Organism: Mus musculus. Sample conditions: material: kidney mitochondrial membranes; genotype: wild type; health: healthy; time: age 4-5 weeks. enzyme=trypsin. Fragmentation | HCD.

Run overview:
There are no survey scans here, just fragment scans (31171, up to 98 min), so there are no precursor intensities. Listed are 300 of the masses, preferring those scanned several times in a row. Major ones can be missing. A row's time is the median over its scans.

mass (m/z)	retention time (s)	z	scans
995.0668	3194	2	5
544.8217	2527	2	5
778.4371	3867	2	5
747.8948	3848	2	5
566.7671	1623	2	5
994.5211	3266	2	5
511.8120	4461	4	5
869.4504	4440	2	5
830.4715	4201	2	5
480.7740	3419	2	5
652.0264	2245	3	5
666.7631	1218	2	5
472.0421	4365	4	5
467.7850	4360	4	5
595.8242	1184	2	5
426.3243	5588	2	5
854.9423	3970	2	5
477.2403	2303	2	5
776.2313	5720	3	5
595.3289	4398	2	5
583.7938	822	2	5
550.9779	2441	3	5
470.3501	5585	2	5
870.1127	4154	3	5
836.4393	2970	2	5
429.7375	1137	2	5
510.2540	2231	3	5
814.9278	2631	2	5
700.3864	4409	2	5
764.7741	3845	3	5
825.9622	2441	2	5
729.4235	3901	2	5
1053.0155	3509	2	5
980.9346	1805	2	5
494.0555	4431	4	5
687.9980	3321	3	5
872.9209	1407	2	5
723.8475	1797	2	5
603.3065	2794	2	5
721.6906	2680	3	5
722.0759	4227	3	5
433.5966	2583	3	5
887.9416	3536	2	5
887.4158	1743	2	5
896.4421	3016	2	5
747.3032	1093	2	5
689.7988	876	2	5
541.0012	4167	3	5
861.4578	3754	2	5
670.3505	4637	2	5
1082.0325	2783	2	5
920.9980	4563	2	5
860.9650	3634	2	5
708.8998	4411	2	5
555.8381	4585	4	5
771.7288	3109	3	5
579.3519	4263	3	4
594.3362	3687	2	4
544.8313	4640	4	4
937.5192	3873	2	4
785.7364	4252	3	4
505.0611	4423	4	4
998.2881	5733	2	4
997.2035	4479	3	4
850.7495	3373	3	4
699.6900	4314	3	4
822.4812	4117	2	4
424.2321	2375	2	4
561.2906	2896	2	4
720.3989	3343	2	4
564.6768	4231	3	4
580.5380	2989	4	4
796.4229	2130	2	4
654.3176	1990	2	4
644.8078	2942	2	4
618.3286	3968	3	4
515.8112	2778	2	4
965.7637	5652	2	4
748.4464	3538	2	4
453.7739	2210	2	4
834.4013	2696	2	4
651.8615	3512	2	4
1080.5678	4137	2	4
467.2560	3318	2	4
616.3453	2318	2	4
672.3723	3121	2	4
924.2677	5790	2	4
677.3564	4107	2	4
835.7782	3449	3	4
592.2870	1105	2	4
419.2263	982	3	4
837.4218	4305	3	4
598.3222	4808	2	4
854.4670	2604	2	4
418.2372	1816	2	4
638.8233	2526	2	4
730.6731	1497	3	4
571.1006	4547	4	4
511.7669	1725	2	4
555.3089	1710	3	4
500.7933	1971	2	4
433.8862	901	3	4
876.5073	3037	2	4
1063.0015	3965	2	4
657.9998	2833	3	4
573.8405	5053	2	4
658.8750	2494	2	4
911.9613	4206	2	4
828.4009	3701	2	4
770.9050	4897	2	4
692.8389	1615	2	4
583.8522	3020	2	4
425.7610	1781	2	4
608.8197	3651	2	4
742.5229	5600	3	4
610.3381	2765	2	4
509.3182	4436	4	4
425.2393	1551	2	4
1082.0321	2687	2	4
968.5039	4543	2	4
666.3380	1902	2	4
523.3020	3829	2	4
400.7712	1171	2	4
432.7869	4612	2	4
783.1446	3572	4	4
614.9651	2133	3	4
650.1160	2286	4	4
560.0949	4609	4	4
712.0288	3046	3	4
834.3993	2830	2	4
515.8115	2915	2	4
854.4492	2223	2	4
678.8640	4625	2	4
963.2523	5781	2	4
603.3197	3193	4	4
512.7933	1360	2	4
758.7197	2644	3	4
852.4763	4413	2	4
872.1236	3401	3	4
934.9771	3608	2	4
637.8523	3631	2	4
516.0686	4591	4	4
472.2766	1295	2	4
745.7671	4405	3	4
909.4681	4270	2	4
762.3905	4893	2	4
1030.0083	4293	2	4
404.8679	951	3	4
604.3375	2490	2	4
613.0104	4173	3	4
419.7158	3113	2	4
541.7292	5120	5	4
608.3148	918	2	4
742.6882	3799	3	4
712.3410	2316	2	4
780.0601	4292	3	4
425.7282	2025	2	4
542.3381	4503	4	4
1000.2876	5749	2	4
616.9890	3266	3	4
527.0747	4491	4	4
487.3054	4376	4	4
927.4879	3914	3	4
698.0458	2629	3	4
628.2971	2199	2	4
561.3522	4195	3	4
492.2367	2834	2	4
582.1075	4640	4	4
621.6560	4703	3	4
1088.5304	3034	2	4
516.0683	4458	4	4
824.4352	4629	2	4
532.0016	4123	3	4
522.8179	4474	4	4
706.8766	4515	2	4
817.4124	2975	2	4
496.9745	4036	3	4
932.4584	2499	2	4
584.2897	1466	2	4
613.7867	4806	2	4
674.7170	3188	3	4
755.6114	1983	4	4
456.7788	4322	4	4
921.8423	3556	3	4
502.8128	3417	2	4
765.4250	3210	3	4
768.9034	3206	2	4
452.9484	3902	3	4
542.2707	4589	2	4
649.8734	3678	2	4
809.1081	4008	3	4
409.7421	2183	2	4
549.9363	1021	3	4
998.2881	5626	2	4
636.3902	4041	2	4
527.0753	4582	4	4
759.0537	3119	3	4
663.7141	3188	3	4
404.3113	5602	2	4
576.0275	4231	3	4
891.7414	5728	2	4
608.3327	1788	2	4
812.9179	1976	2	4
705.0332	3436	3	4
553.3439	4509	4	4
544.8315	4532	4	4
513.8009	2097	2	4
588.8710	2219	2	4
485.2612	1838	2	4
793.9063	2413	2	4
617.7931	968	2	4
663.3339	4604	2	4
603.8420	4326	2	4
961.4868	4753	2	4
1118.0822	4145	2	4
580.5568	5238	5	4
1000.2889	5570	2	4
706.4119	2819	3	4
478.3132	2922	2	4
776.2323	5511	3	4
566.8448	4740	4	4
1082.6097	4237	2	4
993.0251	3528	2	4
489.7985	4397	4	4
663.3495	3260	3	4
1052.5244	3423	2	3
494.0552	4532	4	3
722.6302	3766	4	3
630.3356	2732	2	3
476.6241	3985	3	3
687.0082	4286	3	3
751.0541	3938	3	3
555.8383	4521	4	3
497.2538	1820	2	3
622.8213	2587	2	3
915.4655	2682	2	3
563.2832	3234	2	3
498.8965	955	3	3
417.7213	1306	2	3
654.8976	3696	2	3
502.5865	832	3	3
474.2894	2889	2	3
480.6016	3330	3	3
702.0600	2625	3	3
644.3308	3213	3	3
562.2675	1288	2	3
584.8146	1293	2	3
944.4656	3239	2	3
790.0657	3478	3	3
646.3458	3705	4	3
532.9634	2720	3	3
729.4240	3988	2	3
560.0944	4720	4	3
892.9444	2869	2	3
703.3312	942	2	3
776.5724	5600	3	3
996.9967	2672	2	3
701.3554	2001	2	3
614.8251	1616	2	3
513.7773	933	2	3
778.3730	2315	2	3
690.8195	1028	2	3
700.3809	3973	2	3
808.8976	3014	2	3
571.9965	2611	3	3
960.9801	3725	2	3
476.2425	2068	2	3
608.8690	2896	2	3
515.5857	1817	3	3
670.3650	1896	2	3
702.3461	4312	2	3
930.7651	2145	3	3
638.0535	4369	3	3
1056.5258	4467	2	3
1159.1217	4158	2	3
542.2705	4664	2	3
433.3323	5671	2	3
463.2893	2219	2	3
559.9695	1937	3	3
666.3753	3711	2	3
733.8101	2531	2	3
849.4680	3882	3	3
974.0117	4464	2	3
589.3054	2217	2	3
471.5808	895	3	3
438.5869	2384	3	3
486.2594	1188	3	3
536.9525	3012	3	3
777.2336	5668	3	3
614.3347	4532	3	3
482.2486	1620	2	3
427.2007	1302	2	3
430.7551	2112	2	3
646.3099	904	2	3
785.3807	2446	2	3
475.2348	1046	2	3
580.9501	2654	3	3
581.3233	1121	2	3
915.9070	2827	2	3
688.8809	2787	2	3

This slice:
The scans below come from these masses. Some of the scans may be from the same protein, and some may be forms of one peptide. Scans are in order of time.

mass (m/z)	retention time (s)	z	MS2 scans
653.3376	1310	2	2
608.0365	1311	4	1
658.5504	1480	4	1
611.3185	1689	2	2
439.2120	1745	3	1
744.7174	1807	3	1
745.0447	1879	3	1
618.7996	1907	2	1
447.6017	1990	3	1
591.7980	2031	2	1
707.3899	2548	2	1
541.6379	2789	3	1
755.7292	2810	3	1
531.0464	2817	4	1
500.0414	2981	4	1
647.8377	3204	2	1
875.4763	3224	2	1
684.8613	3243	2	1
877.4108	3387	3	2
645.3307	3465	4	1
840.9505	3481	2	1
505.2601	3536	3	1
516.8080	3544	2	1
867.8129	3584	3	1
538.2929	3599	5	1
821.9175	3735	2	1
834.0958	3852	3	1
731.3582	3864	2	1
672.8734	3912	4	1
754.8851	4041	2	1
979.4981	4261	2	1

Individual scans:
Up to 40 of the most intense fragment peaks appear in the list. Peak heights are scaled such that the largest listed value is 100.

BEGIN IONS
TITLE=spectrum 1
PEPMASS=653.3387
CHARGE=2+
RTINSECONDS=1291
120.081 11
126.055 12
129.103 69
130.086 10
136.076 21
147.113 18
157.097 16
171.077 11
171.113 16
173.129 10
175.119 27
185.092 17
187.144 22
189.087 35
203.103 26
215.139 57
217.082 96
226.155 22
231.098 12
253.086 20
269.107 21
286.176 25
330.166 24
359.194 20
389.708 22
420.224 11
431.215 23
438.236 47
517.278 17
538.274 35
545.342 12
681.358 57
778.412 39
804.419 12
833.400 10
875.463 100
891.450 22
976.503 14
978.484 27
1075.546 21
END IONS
Ranked matches:
1. SEITPPPPQPKD, 99%
Protein: Lipoamide acyltransferase component of branched-chain alpha-keto acid dehydrogenase complex, mitochondrial (Dbt, P53395)
Fragment annotation: y3 (359.194); y6 (681.358); y7 (778.412); y7 2+ (389.708); y8 (875.463); y8 2+ (438.236); y9 (976.503); b2 (217.082); b3 (330.166); b4 (431.215); a2 (189.087); internal-IT-CO (187.144); internal-IT (215.139); internal-PK (226.155); internal-PPPQ (420.224); internal-PPPPQ (517.278)

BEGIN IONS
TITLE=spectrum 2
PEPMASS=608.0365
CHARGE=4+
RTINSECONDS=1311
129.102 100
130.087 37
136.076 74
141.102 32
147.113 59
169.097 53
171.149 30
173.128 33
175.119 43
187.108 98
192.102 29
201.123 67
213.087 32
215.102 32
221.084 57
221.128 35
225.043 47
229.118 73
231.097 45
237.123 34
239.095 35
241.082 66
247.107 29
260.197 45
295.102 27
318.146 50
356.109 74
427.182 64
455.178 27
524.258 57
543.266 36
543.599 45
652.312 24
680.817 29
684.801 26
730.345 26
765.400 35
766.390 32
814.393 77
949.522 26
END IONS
Ranked matches:
1. EEDVVETPAVSHDEHTHQEIK, 90%
Protein: Lipoamide acyltransferase component of branched-chain alpha-keto acid dehydrogenase complex, mitochondrial (Dbt, P53395)
Fragment annotation: y1 (147.113); y2 (260.197); y11 2+ (680.817); y12 2+ (730.345); y14 2+ (814.393); y14 3+ (543.266); y1-H2O (129.102); y1-NH3 (130.087); b2-H2O (241.082); b3-H2O (356.109); b4-H2O (455.178); a2 (231.097); y14 3+ iso1 (543.599)

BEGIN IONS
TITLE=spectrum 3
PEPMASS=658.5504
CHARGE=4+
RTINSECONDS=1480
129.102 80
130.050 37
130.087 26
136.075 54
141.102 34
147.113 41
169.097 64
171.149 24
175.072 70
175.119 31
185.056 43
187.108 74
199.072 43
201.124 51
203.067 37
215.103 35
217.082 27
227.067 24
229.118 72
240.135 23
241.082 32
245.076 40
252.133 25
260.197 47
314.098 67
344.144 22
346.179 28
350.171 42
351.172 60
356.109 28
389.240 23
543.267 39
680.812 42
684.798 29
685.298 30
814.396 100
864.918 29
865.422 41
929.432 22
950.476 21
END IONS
Compared with scan 2, the neutral mass is about 202.06 Da heavier. Recurring here: that scan's y1, y2, y11 2+, y14 2+ and y14 3+.
Ranked matches:
1. DSEEDVVETPAVSHDEHTHQEIK, 90%
Protein: Lipoamide acyltransferase component of branched-chain alpha-keto acid dehydrogenase complex, mitochondrial (Dbt, P53395)
Fragment annotation: y1 (147.113); y2 (260.197); y3 (389.240); y11 2+ (680.812); y14 2+ (814.396); y14 3+ (543.267); y15 2+ (864.918); b2 (203.067); y1-H2O (129.102); y1-NH3 (130.087); b2-H2O (185.056); b3-H2O (314.098); a2 (175.072); internal-EDV (344.144); y15 2+ iso1 (865.422)

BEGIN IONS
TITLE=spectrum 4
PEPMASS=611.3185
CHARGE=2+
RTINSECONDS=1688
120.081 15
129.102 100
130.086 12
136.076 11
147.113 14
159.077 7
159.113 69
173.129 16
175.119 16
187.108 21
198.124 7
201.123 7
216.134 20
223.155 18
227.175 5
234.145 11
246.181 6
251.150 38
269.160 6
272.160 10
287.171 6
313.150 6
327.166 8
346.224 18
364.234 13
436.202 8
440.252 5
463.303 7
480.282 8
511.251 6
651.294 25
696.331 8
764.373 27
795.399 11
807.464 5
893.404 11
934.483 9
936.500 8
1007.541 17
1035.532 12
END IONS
Ranked matches:
1. SVTGLLSQSDSK, 99%
Protein: Myosin-9 (Myh9, Q8VDD5)
Fragment annotation: y1 (147.113); y2 (234.145); y4 (436.202); y6 (651.294); y7 (764.373); y9 (934.483); y10 (1035.532); b2 (187.108); y1-H2O (129.102); y1-NH3 (130.086); y2-H2O (216.134); b4-H2O (327.166); b5-H2O (440.252); a2 (159.113); internal-TGL (272.160)

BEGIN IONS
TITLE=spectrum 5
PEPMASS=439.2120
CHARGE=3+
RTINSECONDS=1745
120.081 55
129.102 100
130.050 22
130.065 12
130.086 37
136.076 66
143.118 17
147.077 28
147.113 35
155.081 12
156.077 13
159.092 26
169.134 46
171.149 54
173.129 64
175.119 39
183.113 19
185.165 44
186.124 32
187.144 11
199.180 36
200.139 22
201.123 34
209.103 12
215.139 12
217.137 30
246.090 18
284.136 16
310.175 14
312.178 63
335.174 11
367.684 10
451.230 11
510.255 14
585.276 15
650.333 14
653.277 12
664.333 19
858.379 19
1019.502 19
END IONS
Ranked matches:
1. IMNVSWSADHR, 70%
2. another sequence or form, 30%
Protein: Lipoamide acyltransferase component of branched-chain alpha-keto acid dehydrogenase complex, mitochondrial (Dbt, P53395), if the peptide is right
Fragment annotation: y1 (175.119); y2 (312.178); y5 (585.276); y7 (858.379); y5-H2O 2+ (284.136); a2 (217.137); W immonium (159.092)

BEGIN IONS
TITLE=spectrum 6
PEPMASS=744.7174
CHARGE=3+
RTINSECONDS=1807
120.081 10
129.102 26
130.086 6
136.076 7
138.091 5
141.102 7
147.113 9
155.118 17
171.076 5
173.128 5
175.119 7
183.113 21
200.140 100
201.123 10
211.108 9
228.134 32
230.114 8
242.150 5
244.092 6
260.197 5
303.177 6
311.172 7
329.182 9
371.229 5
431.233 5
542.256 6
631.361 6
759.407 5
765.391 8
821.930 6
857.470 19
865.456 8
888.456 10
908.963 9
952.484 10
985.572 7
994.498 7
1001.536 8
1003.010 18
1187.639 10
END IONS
Ranked matches:
1. NLTSSSLNDISDKPEKDQLK, 99%
Protein: Electrogenic sodium bicarbonate cotransporter 1 (Slc4a4, O88343)
Fragment annotation: y1 (147.113); y2 (260.197); y7 (857.470); y8 (985.572); y10 (1187.639); y13 2+ (765.391); y14 2+ (821.930); y15 2+ (865.456); y16 2+ (908.963); y17 2+ (952.484); y18 2+ (1003.010); b2 (228.134); b3 (329.182); y1-H2O (129.102); y1-NH3 (130.086); y3-NH3 (371.229); y18-NH3 2+ (994.498); b2-NH3 (211.108); b3-H2O (311.172); a2 (200.140); internal-SL-CO (173.128); internal-SL-H2O (183.113); internal-SL (201.123); internal-QL (242.150); internal-DQ (244.092)

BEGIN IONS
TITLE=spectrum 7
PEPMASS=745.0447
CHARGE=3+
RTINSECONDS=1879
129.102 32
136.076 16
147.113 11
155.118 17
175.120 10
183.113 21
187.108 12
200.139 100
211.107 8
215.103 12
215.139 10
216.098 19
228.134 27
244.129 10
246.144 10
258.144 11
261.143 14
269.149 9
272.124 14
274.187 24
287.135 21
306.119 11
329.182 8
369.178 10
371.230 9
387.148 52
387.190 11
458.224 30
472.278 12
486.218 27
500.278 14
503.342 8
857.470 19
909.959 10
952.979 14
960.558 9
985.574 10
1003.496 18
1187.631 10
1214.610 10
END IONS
Against scan 6, this peptide measures about 0.98 Da heavier. Shared peaks include that scan's b2, b3, y1, y7, y8 and y10. Moved by the same mass, divided by the ion's charge: scan 6's y17 2+ to 952.979, y18 2+ to 1003.496.
Ranked matches:
1. NLTSSSLN[Deamidated]DISDKPEKDQLK, 80%
2. another sequence or form, 20%
Protein: Electrogenic sodium bicarbonate cotransporter 1 (Slc4a4, O88343), if the peptide is right
Fragment annotation: y1 (147.113); y7 (857.470); y8 (985.574); y10 (1187.631); y17 2+ (952.979); y18 2+ (1003.496); b2 (228.134); b3 (329.182); y1-H2O (129.102); y3-NH3 (371.230); b2-NH3 (211.107); b5-NH3 (486.218); a2 (200.139)

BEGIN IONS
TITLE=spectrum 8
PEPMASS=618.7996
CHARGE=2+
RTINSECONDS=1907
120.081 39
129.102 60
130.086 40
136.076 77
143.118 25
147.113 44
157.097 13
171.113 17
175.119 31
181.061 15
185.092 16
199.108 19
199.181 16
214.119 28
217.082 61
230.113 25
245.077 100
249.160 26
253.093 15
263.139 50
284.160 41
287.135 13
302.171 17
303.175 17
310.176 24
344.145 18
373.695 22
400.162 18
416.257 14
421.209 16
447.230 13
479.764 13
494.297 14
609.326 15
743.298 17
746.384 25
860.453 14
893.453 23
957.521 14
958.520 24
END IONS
Ranked matches:
1. DEVFHDIAYK, 99%
Protein: Electrogenic sodium bicarbonate cotransporter 1 (Slc4a4, O88343)
Fragment annotation: y1 (147.113); y2 (310.176); y4 (494.297); y5 (609.326); y6 (746.384); y6 2+ (373.695); y7 (893.453); y7 2+ (447.230); b2 (245.077); b3 (344.145); b6 (743.298); y1-H2O (129.102); y1-NH3 (130.086); a2 (217.082); internal-HD (253.093); internal-FHD (400.162); F immonium (120.081); Y immonium (136.076)

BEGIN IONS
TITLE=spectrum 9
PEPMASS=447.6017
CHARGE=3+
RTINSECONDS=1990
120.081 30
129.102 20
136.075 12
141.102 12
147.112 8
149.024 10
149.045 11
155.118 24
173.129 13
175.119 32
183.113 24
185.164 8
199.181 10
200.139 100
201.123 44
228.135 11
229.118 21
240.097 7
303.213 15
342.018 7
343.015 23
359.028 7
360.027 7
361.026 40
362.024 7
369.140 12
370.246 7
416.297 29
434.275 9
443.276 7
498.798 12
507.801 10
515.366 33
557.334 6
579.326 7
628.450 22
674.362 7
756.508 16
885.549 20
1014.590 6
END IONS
Ranked matches:
1. NIVEEQLVLKR, 99%
Protein: Complex I assembly factor ACAD9, mitochondrial (Acad9, Q8JZN5)
Fragment annotation: y1 (175.119); y2 (303.213); y3 (416.297); y4 (515.366); y5 (628.450); y6 (756.508); y7 (885.549); y7 2+ (443.276); y8 (1014.590); y8 2+ (507.801); y9 2+ (557.334); b2 (228.135); y6-NH3 2+ (370.246); y7-H2O 2+ (434.275); y8-H2O 2+ (498.798); a2 (200.139); internal-VE-CO (201.123); internal-VE (229.118)

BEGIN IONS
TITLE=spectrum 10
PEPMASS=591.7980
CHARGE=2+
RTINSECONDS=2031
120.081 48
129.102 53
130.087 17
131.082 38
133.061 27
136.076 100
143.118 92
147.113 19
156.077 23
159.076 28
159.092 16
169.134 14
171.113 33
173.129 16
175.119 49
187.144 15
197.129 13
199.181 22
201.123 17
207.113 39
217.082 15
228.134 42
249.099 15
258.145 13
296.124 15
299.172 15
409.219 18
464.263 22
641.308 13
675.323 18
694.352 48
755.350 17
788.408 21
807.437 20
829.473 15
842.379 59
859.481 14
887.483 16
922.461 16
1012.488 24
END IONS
Ranked matches:
1. GLGLSNTMYAR, 99%
Protein: Complex I assembly factor ACAD9, mitochondrial (Acad9, Q8JZN5)
Fragment annotation: y1 (175.119); y3 (409.219); y5 (641.308); y6 (755.350); y7 (842.379); y9 (1012.488); b2 (171.113); b3 (228.134); a2 (143.118); internal-LS-CO (173.129); internal-LS (201.123); internal-GLS (258.145); Y immonium (136.076)

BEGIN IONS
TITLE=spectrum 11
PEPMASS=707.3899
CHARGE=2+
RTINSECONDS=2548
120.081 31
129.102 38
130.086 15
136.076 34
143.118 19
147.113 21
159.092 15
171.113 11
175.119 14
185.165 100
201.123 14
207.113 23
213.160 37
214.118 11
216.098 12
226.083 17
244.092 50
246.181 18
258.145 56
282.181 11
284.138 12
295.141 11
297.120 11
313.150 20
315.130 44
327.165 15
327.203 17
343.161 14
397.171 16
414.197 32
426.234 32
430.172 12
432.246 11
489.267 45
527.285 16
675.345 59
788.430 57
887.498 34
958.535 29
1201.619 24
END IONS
Ranked matches:
1. IVNEAVIWGGEVK, 99%
Protein: Peroxisomal succinyl-coenzyme A thioesterase (Acot4, Q8BWN8)
Fragment annotation: y1 (147.113); y2 (246.181); y4 (432.246); y5 (489.267); y6 (675.345); y7 (788.430); y8 (887.498); y9 (958.535); y11 (1201.619); b2 (213.160); b3 (327.203); b5 (527.285); y1-H2O (129.102); y1-NH3 (130.086); a2 (185.165); internal-AV-CO (143.118); internal-AV (171.113); internal-VN (214.118); internal-NE-CO (216.098); internal-NE-H2O (226.083); internal-NE (244.092); internal-NEA-H2O (297.120); internal-NEA (315.130); internal-VNE (343.161); internal-VNEA (414.197); internal-WGGE (430.172); W immonium (159.092)

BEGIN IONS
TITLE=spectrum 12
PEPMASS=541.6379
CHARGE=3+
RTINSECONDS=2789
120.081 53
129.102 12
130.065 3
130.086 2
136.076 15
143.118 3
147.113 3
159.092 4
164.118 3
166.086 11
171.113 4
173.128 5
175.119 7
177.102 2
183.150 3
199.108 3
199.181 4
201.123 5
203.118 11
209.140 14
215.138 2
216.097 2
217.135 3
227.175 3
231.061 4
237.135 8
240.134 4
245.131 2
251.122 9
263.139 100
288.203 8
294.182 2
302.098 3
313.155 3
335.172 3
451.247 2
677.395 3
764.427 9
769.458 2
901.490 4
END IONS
Ranked matches:
1. HVATLSLHSLFELR, 85%
2. another sequence or form, 15%
Protein: Electrogenic sodium bicarbonate cotransporter 1 (Slc4a4, O88343)
Fragment annotation: y1 (175.119); y2 (288.203); y5 (677.395); y6 (764.427); y7 (901.490); y7 2+ (451.247); b2 (237.135); a2 (209.140); F immonium (120.081)

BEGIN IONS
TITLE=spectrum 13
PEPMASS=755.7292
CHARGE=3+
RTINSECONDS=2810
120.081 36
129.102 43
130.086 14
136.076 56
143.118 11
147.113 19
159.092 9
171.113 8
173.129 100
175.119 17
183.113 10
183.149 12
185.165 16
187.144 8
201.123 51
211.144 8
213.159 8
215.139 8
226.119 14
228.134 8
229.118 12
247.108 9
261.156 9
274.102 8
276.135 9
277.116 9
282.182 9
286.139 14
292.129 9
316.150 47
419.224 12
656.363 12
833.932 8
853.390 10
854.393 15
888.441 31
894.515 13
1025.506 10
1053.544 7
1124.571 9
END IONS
Ranked matches:
1. TVDLGLTGDLGVVHPSLGDSANK, 90%
Protein: Complex I assembly factor ACAD9, mitochondrial (Acad9, Q8JZN5)
Fragment annotation: y1 (147.113); y2 (261.156); y4 (419.224); y9 (888.441); y10 (1025.506); y11 (1124.571); y17 2+ (833.932); b2 (201.123); b3 (316.150); y1-H2O (129.102); y1-NH3 (130.086); b2-H2O (183.113); a2 (173.129); internal-LG-CO (143.118); internal-LG (171.113); internal-LT-CO (187.144); internal-LT (215.139); internal-DL (229.118); internal-TGD (274.102); internal-DLG (286.139)

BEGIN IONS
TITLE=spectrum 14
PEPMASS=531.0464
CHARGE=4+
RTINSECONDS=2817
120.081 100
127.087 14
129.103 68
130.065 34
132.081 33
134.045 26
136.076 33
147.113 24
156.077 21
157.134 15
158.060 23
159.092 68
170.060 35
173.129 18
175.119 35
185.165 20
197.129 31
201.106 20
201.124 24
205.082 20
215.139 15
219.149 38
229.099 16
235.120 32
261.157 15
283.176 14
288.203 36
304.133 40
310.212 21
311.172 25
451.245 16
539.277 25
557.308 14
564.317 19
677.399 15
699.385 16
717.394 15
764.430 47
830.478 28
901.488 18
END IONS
Relative to scan 12, the neutral mass is about 498.26 Da heavier. Shared peaks include scan 12's y1, y2, y5, y6, y7 and y7 2+.
Ranked matches:
1. WSKPHVATLSLHSLFELR, 90%
Protein: Electrogenic sodium bicarbonate cotransporter 1 (Slc4a4, O88343)
Fragment annotation: y1 (175.119); y2 (288.203); y4 (564.317); y5 (677.399); y6 (764.430); y7 (901.488); y7 2+ (451.245); F immonium (120.081); W immonium (159.092)

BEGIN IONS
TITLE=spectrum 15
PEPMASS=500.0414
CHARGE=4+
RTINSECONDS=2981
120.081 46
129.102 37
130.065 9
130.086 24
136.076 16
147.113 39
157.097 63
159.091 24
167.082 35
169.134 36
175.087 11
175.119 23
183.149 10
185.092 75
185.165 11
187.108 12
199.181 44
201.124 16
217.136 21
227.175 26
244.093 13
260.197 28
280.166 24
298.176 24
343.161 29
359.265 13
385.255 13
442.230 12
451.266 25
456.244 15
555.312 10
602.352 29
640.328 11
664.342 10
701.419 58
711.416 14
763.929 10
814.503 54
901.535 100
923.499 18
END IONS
Ranked matches:
1. LLLMPLKHQPDFIYLR, 90%
Protein: Electrogenic sodium bicarbonate cotransporter 1 (Slc4a4, O88343)
Fragment annotation: y1 (175.119); y3 (451.266); y5 (711.416); y7 (923.499); y12 2+ (763.929); b2 (227.175); a2 (199.181); F immonium (120.081); Y immonium (136.076)

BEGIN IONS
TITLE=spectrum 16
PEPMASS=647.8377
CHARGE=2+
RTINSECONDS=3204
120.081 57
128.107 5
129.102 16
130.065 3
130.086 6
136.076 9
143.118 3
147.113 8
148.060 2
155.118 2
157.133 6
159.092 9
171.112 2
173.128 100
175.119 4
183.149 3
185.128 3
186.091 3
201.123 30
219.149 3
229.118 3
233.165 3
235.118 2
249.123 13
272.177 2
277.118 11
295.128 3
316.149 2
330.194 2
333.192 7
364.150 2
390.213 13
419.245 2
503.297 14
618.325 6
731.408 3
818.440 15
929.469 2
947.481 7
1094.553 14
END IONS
Ranked matches:
1. TVFESLDLGWK, 99%
Protein: V-type proton ATPase subunit B, kidney isoform (Atp6v1b1, Q91YH6)
Fragment annotation: y1 (147.113); y2 (333.192); y3 (390.213); y4 (503.297); y5 (618.325); y6 (731.408); y7 (818.440); y8 (947.481); y9 (1094.553); b2 (201.123); y1-H2O (129.102); y1-NH3 (130.086); y8-H2O (929.469); a2 (173.128); internal-LG-CO (143.118); internal-LG (171.112); internal-LD (229.118); internal-FE-CO (249.123); internal-FE (277.118); internal-SLD (316.149); internal-FES (364.150); F immonium (120.081); W immonium (159.092)

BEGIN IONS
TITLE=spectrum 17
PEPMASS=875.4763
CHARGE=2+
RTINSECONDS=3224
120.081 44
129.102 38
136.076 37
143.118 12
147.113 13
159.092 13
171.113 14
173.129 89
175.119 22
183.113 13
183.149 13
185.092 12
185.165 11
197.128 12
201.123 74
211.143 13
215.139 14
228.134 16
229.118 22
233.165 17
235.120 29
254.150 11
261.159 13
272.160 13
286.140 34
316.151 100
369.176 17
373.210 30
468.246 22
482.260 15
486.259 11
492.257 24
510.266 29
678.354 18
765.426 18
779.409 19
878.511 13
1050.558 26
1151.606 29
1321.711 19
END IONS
Relative to scan 13, this peptide measures about 515.23 Da lighter. Shared peaks include scan 13's b2 and b3. Shifted by that mass: that scan's y9 to 373.210 (y4 here), y10 to 510.266 (y5 here).
Ranked matches:
1. TVDLGLTGDLGVVHPSLG, 99%
Protein: Complex I assembly factor ACAD9, mitochondrial (Acad9, Q8JZN5)
Fragment annotation: y4 (373.210); y5 (510.266); y8 (765.426); y9 (878.511); y11 (1050.558); y12 (1151.606); y14 (1321.711); b2 (201.123); b3 (316.151); b5 (486.259); y2-H2O (171.113); y5-H2O (492.257); b2-H2O (183.113); b5-H2O (468.246); a2 (173.129); internal-PS (185.092); internal-LT-H2O (197.128); internal-LT (215.139); internal-DL (229.118); internal-HP (235.120); internal-GLT-H2O (254.150); internal-GLT (272.160); internal-DLG (286.140)

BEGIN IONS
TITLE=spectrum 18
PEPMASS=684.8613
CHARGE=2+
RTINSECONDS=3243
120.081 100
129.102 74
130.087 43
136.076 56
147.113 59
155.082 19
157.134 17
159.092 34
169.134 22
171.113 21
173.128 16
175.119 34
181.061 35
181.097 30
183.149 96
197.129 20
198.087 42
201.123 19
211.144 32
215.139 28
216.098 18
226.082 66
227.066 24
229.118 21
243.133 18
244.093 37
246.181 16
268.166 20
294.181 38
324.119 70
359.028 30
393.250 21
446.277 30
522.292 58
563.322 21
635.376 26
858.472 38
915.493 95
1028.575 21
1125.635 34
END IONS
Ranked matches:
1. QDPLGPSLDWLK, 99%
Protein: NADH dehydrogenase [ubiquinone] 1 alpha subcomplex subunit 3 (Ndufa3, Q9CQ91)
Fragment annotation: y1 (147.113); y3 (446.277); y7 (858.472); y8 (915.493); y9 (1028.575); y10 (1125.635); y10 2+ (563.322); b2 (244.093); y1-H2O (129.102); y1-NH3 (130.087); b2-H2O (226.082); b2-NH3 (227.066); b3-NH3 (324.119); a2 (216.098); internal-PLG (268.166); W immonium (159.092)

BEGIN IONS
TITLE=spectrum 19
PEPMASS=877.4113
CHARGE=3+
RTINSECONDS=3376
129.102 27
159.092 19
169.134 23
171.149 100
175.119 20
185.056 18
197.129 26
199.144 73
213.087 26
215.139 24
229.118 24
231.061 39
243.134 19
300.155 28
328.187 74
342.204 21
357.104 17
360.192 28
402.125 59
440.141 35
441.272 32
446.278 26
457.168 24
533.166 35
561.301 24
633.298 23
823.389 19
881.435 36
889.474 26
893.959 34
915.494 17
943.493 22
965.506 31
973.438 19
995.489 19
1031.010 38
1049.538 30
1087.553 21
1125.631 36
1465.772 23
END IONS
Compared with scan 18, this peptide measures about 1261.50 Da heavier. Recurring here: that scan's y3, y8 and y10.
Ranked matches:
1. DDGNMPDVPSHPQDPLGPSLDWLK, 90%
Protein: NADH dehydrogenase [ubiquinone] 1 alpha subcomplex subunit 3 (Ndufa3, Q9CQ91)
Fragment annotation: y3 (446.278); y4 (561.301); y8 (915.494); y10 (1125.631); y13 (1465.772); y16 2+ (893.959); y17 2+ (943.493); y19 2+ (1049.538); b2 (231.061); b4 (402.125); b5 (533.166); y1-H2O (129.102); internal-PDVPSH (633.298); W immonium (159.092)

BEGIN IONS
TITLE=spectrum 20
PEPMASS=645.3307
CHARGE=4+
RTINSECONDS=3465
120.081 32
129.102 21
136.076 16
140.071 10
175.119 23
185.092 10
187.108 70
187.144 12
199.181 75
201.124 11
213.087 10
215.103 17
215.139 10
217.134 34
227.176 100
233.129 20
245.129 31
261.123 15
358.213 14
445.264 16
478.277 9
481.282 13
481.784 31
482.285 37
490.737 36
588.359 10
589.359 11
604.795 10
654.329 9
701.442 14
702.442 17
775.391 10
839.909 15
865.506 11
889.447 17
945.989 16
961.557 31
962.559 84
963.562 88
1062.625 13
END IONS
Ranked matches:
1. DVQTPFLVELEVLDGHEPDGGRR, 90%
Protein: Peroxisomal succinyl-coenzyme A thioesterase (Acot4, Q8BWN8)
Fragment annotation: y1 (175.119); y4 (445.264); y9 2+ (490.737); y11 2+ (604.795); y12 2+ (654.329); y14 2+ (775.391); y15 2+ (839.909); y16 2+ (889.447); y17 2+ (945.989); b2 (215.103); a2 (187.108); internal-PFL (358.213); F immonium (120.081)

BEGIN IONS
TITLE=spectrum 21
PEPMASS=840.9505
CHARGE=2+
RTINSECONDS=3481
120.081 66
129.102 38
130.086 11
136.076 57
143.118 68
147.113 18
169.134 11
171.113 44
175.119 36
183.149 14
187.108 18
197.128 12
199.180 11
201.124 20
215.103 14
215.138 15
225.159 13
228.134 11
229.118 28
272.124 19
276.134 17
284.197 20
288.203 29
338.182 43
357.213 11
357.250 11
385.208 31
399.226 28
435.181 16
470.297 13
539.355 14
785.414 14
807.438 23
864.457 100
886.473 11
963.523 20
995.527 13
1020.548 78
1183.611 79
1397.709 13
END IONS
Ranked matches:
1. GIIDVYGVGGGLLEYR, 99%
Protein: Peroxisomal succinyl-coenzyme A thioesterase (Acot4, Q8BWN8)
Fragment annotation: y1 (175.119); y2 (338.182); y7 (807.438); y8 (864.457); y9 (963.523); y10 (1020.548); y11 (1183.611); y13 (1397.709); b2 (171.113); b3 (284.197); b4 (399.226); a2 (143.118); internal-DV-CO (187.108); internal-ID-CO (201.124); internal-DV (215.103); internal-GGL (228.134); internal-ID (229.118); Y immonium (136.076)

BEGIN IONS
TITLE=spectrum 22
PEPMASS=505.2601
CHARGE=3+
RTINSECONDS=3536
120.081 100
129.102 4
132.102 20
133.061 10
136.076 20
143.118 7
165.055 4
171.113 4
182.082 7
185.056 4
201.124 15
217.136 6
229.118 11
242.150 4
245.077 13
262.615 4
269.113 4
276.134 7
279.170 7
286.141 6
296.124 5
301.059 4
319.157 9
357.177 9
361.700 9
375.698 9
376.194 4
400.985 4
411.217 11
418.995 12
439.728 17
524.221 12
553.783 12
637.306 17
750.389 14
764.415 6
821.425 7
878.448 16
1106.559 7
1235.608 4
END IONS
Ranked matches:
1. DRHDLIAGIDEFL, 99%
Protein: Electrogenic sodium bicarbonate cotransporter 1 (Slc4a4, O88343)
Fragment annotation: y1 (132.102); y2 (279.170); b4 (524.221); b4 2+ (262.615); b5 (637.306); b5 2+ (319.157); b6 (750.389); b6 2+ (375.698); b7 (821.425); b7 2+ (411.217); b8 (878.448); b8 2+ (439.728); b10 (1106.559); b10 2+ (553.783); b11 (1235.608); internal-GI-CO (143.118); internal-GI (171.113); internal-DL-CO (201.124); internal-DL (229.118); internal-IAG (242.150); internal-DE (245.077); internal-GID (286.141); internal-AGID (357.177); F immonium (120.081)

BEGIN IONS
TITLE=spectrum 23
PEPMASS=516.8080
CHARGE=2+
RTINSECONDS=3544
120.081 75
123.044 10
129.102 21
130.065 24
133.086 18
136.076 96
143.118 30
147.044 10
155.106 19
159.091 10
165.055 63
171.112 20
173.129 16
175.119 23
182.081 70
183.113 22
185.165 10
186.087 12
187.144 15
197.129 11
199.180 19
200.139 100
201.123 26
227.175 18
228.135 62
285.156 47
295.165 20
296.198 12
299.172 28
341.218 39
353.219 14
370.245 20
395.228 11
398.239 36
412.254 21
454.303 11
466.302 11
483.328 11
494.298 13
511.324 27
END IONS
Ranked matches:
1. VANILINLY, 99%
Protein: Complex I assembly factor ACAD9, mitochondrial (Acad9, Q8JZN5)
Fragment annotation: y1 (182.081); y2 (295.165); b2 (171.112); b3 (285.156); b4 (398.239); b5 (511.324); b5-NH3 (494.298); a2 (143.118); a4 (370.245); a5 (483.328); internal-ANI (299.172); internal-NIL (341.218); internal-ANIL (412.254); internal-NILI (454.303); Y immonium (136.076)

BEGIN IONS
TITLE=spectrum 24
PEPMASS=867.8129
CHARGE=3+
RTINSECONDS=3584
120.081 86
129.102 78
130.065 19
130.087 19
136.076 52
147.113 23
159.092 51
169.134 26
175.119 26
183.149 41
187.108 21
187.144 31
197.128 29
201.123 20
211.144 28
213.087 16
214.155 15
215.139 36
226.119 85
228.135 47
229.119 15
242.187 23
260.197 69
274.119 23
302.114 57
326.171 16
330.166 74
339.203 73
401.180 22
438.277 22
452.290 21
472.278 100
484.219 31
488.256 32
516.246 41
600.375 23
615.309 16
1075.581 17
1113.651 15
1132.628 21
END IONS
Ranked matches:
1. LPQLVEMIADHQIETGLLKPDLK, 90%
Protein: Electrogenic sodium bicarbonate cotransporter 1 (Slc4a4, O88343)
Fragment annotation: y1 (147.113); y2 (260.197); y4 (472.278); y5 (600.375); y10 (1113.651); y19 2+ (1075.581); b2 (211.144); b3 (339.203); b4 (452.290); y1-H2O (129.102); y1-NH3 (130.087); y2-H2O (242.187); a2 (183.149); internal-PDL (326.171)

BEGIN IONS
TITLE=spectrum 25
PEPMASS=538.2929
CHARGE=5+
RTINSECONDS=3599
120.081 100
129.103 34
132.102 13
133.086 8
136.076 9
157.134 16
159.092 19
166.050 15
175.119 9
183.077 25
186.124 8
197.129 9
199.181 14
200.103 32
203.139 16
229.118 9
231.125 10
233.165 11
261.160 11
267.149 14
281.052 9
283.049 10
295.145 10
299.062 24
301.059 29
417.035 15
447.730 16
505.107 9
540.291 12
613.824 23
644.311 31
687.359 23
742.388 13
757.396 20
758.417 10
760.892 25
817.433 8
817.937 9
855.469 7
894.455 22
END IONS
Ranked matches:
1. AQIDAWKQILFFFGKHLGSTHSR, 90%
Protein: Peroxisomal succinyl-coenzyme A thioesterase (Acot4, Q8BWN8)
Fragment annotation: y1 (175.119); y6 (644.311); y7 (757.396); y8 (894.455); y8 2+ (447.730); y10 2+ (540.291); y11 2+ (613.824); y12 2+ (687.359); y13 2+ (760.892); y14 2+ (817.433); b2 (200.103); b2-NH3 (183.077); internal-GK (186.124); internal-ID (229.118); internal-LF-CO (233.165); internal-LF (261.160); internal-FF-CO (267.149); internal-FF (295.145); F immonium (120.081); W immonium (159.092); y14 2+ iso1 (817.937)

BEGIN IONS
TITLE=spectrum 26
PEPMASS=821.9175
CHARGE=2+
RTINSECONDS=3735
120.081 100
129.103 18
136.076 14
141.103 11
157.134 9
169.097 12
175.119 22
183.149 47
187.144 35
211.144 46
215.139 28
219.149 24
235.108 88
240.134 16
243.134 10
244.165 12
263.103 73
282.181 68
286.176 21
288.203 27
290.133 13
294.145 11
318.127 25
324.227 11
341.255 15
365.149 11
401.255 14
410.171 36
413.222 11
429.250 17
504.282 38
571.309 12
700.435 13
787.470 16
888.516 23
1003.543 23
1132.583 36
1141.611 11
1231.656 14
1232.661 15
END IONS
Ranked matches: no peptide assigned

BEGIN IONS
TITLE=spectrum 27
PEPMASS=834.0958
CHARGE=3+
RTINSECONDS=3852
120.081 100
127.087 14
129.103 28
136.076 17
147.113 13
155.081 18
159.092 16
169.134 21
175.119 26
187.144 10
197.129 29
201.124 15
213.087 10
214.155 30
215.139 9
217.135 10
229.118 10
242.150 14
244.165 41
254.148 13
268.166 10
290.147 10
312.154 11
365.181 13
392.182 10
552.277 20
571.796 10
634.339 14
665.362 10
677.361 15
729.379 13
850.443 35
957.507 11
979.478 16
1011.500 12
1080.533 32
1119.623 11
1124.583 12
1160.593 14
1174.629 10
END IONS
Ranked matches:
1. DITHPIPDLTGFITEGQIYVDR, 90%
Protein: V-type proton ATPase subunit B, kidney isoform (Atp6v1b1, Q91YH6)
Fragment annotation: y1 (175.119); y2 (290.147); y4 (552.277); y5 (665.362); y7 (850.443); y8 (979.478); y9 (1080.533); b2 (229.118); b6 (677.361); b11 (1160.593); b3-H2O (312.154); b11-H2O 2+ (571.796); a2 (201.124); internal-IT-CO (187.144); internal-IT-H2O (197.129); internal-PD (213.087); internal-QI-CO (214.155); internal-IT (215.139); internal-QI (242.150); F immonium (120.081); Y immonium (136.076)

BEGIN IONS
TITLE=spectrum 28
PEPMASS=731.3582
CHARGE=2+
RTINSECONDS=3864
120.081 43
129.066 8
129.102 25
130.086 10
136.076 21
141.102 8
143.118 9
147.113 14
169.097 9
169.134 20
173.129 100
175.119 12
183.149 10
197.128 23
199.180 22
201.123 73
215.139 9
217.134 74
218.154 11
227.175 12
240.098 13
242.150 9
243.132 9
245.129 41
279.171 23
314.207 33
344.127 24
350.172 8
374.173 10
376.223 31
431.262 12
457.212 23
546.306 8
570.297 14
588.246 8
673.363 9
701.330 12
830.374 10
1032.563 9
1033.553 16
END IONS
Ranked matches:
1. IPMDIMEQQPFL, 99%
Protein: Electrogenic sodium bicarbonate cotransporter 1 (Slc4a4, O88343)
Fragment annotation: y2 (279.171); y3 (376.223); b4 (457.212); b5 (570.297); b6 (701.330); b7 (830.374); a2 (183.149); F immonium (120.081)

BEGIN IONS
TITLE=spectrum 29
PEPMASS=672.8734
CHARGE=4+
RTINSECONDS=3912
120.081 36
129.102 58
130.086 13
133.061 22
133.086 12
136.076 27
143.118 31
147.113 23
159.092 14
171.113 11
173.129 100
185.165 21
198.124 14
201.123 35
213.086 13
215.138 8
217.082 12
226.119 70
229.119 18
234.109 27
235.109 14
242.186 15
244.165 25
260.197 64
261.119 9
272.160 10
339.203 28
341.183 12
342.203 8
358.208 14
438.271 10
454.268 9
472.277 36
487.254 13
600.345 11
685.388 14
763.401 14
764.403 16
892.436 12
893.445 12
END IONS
Relative to scan 24, the neutral mass is about 87.05 Da heavier. Shared peaks include scan 24's y1, y2 and y4.
Ranked matches:
1. SLPQLVEMIADHQIETGLLKPDLK, 60%
2. another sequence or form, 40%
Protein: Electrogenic sodium bicarbonate cotransporter 1 (Slc4a4, O88343), if the peptide is right
Fragment annotation: y1 (147.113); y2 (260.197); y4 (472.277); b2 (201.123); y1-H2O (129.102); y1-NH3 (130.086); y2-H2O (242.186); y4-H2O (454.268); a2 (173.129); internal-TGL (272.160); internal-LPQ (339.203); internal-KPD (341.183); internal-LVE (342.203); internal-PQLV (438.271)

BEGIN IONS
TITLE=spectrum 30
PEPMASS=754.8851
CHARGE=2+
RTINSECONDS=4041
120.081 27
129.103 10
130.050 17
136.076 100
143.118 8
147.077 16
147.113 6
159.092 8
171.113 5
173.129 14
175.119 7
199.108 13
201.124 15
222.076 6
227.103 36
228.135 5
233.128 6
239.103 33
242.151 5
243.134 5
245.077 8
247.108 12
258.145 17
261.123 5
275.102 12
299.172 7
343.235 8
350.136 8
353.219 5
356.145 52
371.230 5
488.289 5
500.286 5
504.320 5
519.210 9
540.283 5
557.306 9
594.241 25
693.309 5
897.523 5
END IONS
Ranked matches:
1. SLGLFGIQVPEEYG, 90%
Protein: Complex I assembly factor ACAD9, mitochondrial (Acad9, Q8JZN5)
Fragment annotation: y2 (239.103); y5 (594.241); y6 (693.309); b2 (201.124); b3 (258.145); b4 (371.230); y3-H2O (350.136); b4-H2O (353.219); b5-H2O (500.286); b6-H2O (557.306); b9-H2O (897.523); a2 (173.129); a4 (343.235); internal-LG-CO (143.118); internal-LG (171.113); internal-PE-CO (199.108); internal-PE (227.103); internal-QV (228.135); internal-IQ (242.151); internal-GIQ (299.172); internal-PEE (356.145); internal-PEEY (519.210); F immonium (120.081); Y immonium (136.076)

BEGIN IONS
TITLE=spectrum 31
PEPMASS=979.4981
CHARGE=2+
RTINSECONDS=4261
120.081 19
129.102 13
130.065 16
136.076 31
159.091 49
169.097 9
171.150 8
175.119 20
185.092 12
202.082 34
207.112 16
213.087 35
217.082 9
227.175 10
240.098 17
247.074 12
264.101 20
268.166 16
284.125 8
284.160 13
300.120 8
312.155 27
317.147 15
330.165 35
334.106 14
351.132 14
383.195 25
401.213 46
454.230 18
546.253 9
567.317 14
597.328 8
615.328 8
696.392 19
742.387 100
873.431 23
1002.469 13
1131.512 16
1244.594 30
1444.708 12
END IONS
Ranked matches:
1. TDILATVLEEMPPFPER, 99%
Protein: AP-2 complex subunit alpha-2 (Ap2a2, P17427)
Fragment annotation: y1 (175.119); y3 (401.213); y6 (742.387); y7 (873.431); y8 (1002.469); y9 (1131.512); y10 (1244.594); y12 (1444.708); b2 (217.082); b3 (330.165); b6 (615.328); b3-H2O (312.155); b6-H2O (597.328); b7-H2O (696.392); internal-IL (227.175); F immonium (120.081)

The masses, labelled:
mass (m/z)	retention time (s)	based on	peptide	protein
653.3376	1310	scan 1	SEITPPPPQPKD	Dbt
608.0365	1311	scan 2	EEDVVETPAVSHDEHTHQEIK	Dbt
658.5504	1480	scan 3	DSEEDVVETPAVSHDEHTHQEIK	Dbt
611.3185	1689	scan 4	SVTGLLSQSDSK	Myh9
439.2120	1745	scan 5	IMNVSWSADHR (uncertain)	Dbt, if the peptide is right
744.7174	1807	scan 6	NLTSSSLNDISDKPEKDQLK	Slc4a4
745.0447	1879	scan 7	NLTSSSLN[Deamidated]DISDKPEKDQLK (uncertain)	Slc4a4, if the peptide is right
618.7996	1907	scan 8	DEVFHDIAYK	Slc4a4
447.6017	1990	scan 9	NIVEEQLVLKR	Acad9
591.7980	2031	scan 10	GLGLSNTMYAR	Acad9
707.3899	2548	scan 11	IVNEAVIWGGEVK	Acot4
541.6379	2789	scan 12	HVATLSLHSLFELR	Slc4a4
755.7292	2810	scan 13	TVDLGLTGDLGVVHPSLGDSANK	Acad9
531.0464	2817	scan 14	WSKPHVATLSLHSLFELR	Slc4a4
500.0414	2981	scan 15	LLLMPLKHQPDFIYLR	Slc4a4
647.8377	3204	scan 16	TVFESLDLGWK	Atp6v1b1
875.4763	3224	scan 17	TVDLGLTGDLGVVHPSLG	Acad9
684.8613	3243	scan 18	QDPLGPSLDWLK	Ndufa3
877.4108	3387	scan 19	DDGNMPDVPSHPQDPLGPSLDWLK	Ndufa3
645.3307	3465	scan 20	DVQTPFLVELEVLDGHEPDGGRR	Acot4
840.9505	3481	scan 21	GIIDVYGVGGGLLEYR	Acot4
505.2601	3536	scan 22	DRHDLIAGIDEFL	Slc4a4
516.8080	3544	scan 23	VANILINLY	Acad9
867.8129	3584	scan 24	LPQLVEMIADHQIETGLLKPDLK	Slc4a4
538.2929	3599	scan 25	AQIDAWKQILFFFGKHLGSTHSR	Acot4
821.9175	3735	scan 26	unassigned	-
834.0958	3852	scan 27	DITHPIPDLTGFITEGQIYVDR	Atp6v1b1
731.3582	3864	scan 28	IPMDIMEQQPFL	Slc4a4
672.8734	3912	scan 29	SLPQLVEMIADHQIETGLLKPDLK (uncertain)	Slc4a4, if the peptide is right
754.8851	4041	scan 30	SLGLFGIQVPEEYG	Acad9
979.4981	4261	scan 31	TDILATVLEEMPPFPER	Ap2a2

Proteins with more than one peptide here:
- Scans 1, 2 and 3: 3 peptides of Lipoamide acyltransferase component of branched-chain alpha-keto acid dehydrogenase complex, mitochondrial (Dbt, P53395). These scans cover residues 145-167 and 223-234 of its 482 residues. Scan 5 may belong here too.
- Scans 6, 8, 12, 14, 15, 22, 24 and 28: 8 peptides of Electrogenic sodium bicarbonate cotransporter 1 (Slc4a4, O88343). These scans cover residues 145-162, 179-201, 252-271, 350-359, 362-374, 928-943 and 1047-1058 of its 1079 residues. Scans 7 and 29 may belong here too.
- Scans 9, 10, 13, 17, 23 and 30: 6 peptides of Complex I assembly factor ACAD9, mitochondrial (Acad9, Q8JZN5). These scans cover residues 107-131, 482-504 and 526-545 of its 625 residues.
- Scans 11, 20, 21 and 25: 4 peptides of Peroxisomal succinyl-coenzyme A thioesterase (Acot4, Q8BWN8). These scans cover residues 97-119, 159-174, 377-389 and 394-416 of its 421 residues.
- Scans 16 and 27: 2 peptides of V-type proton ATPase subunit B, kidney isoform (Atp6v1b1, Q91YH6). These scans cover residues 354-375 and 466-476 of its 513 residues.
- Scans 18 and 19: 2 peptides of NADH dehydrogenase [ubiquinone] 1 alpha subcomplex subunit 3 (Ndufa3, Q9CQ91). These scans cover residues 59-82 of its 84 residues.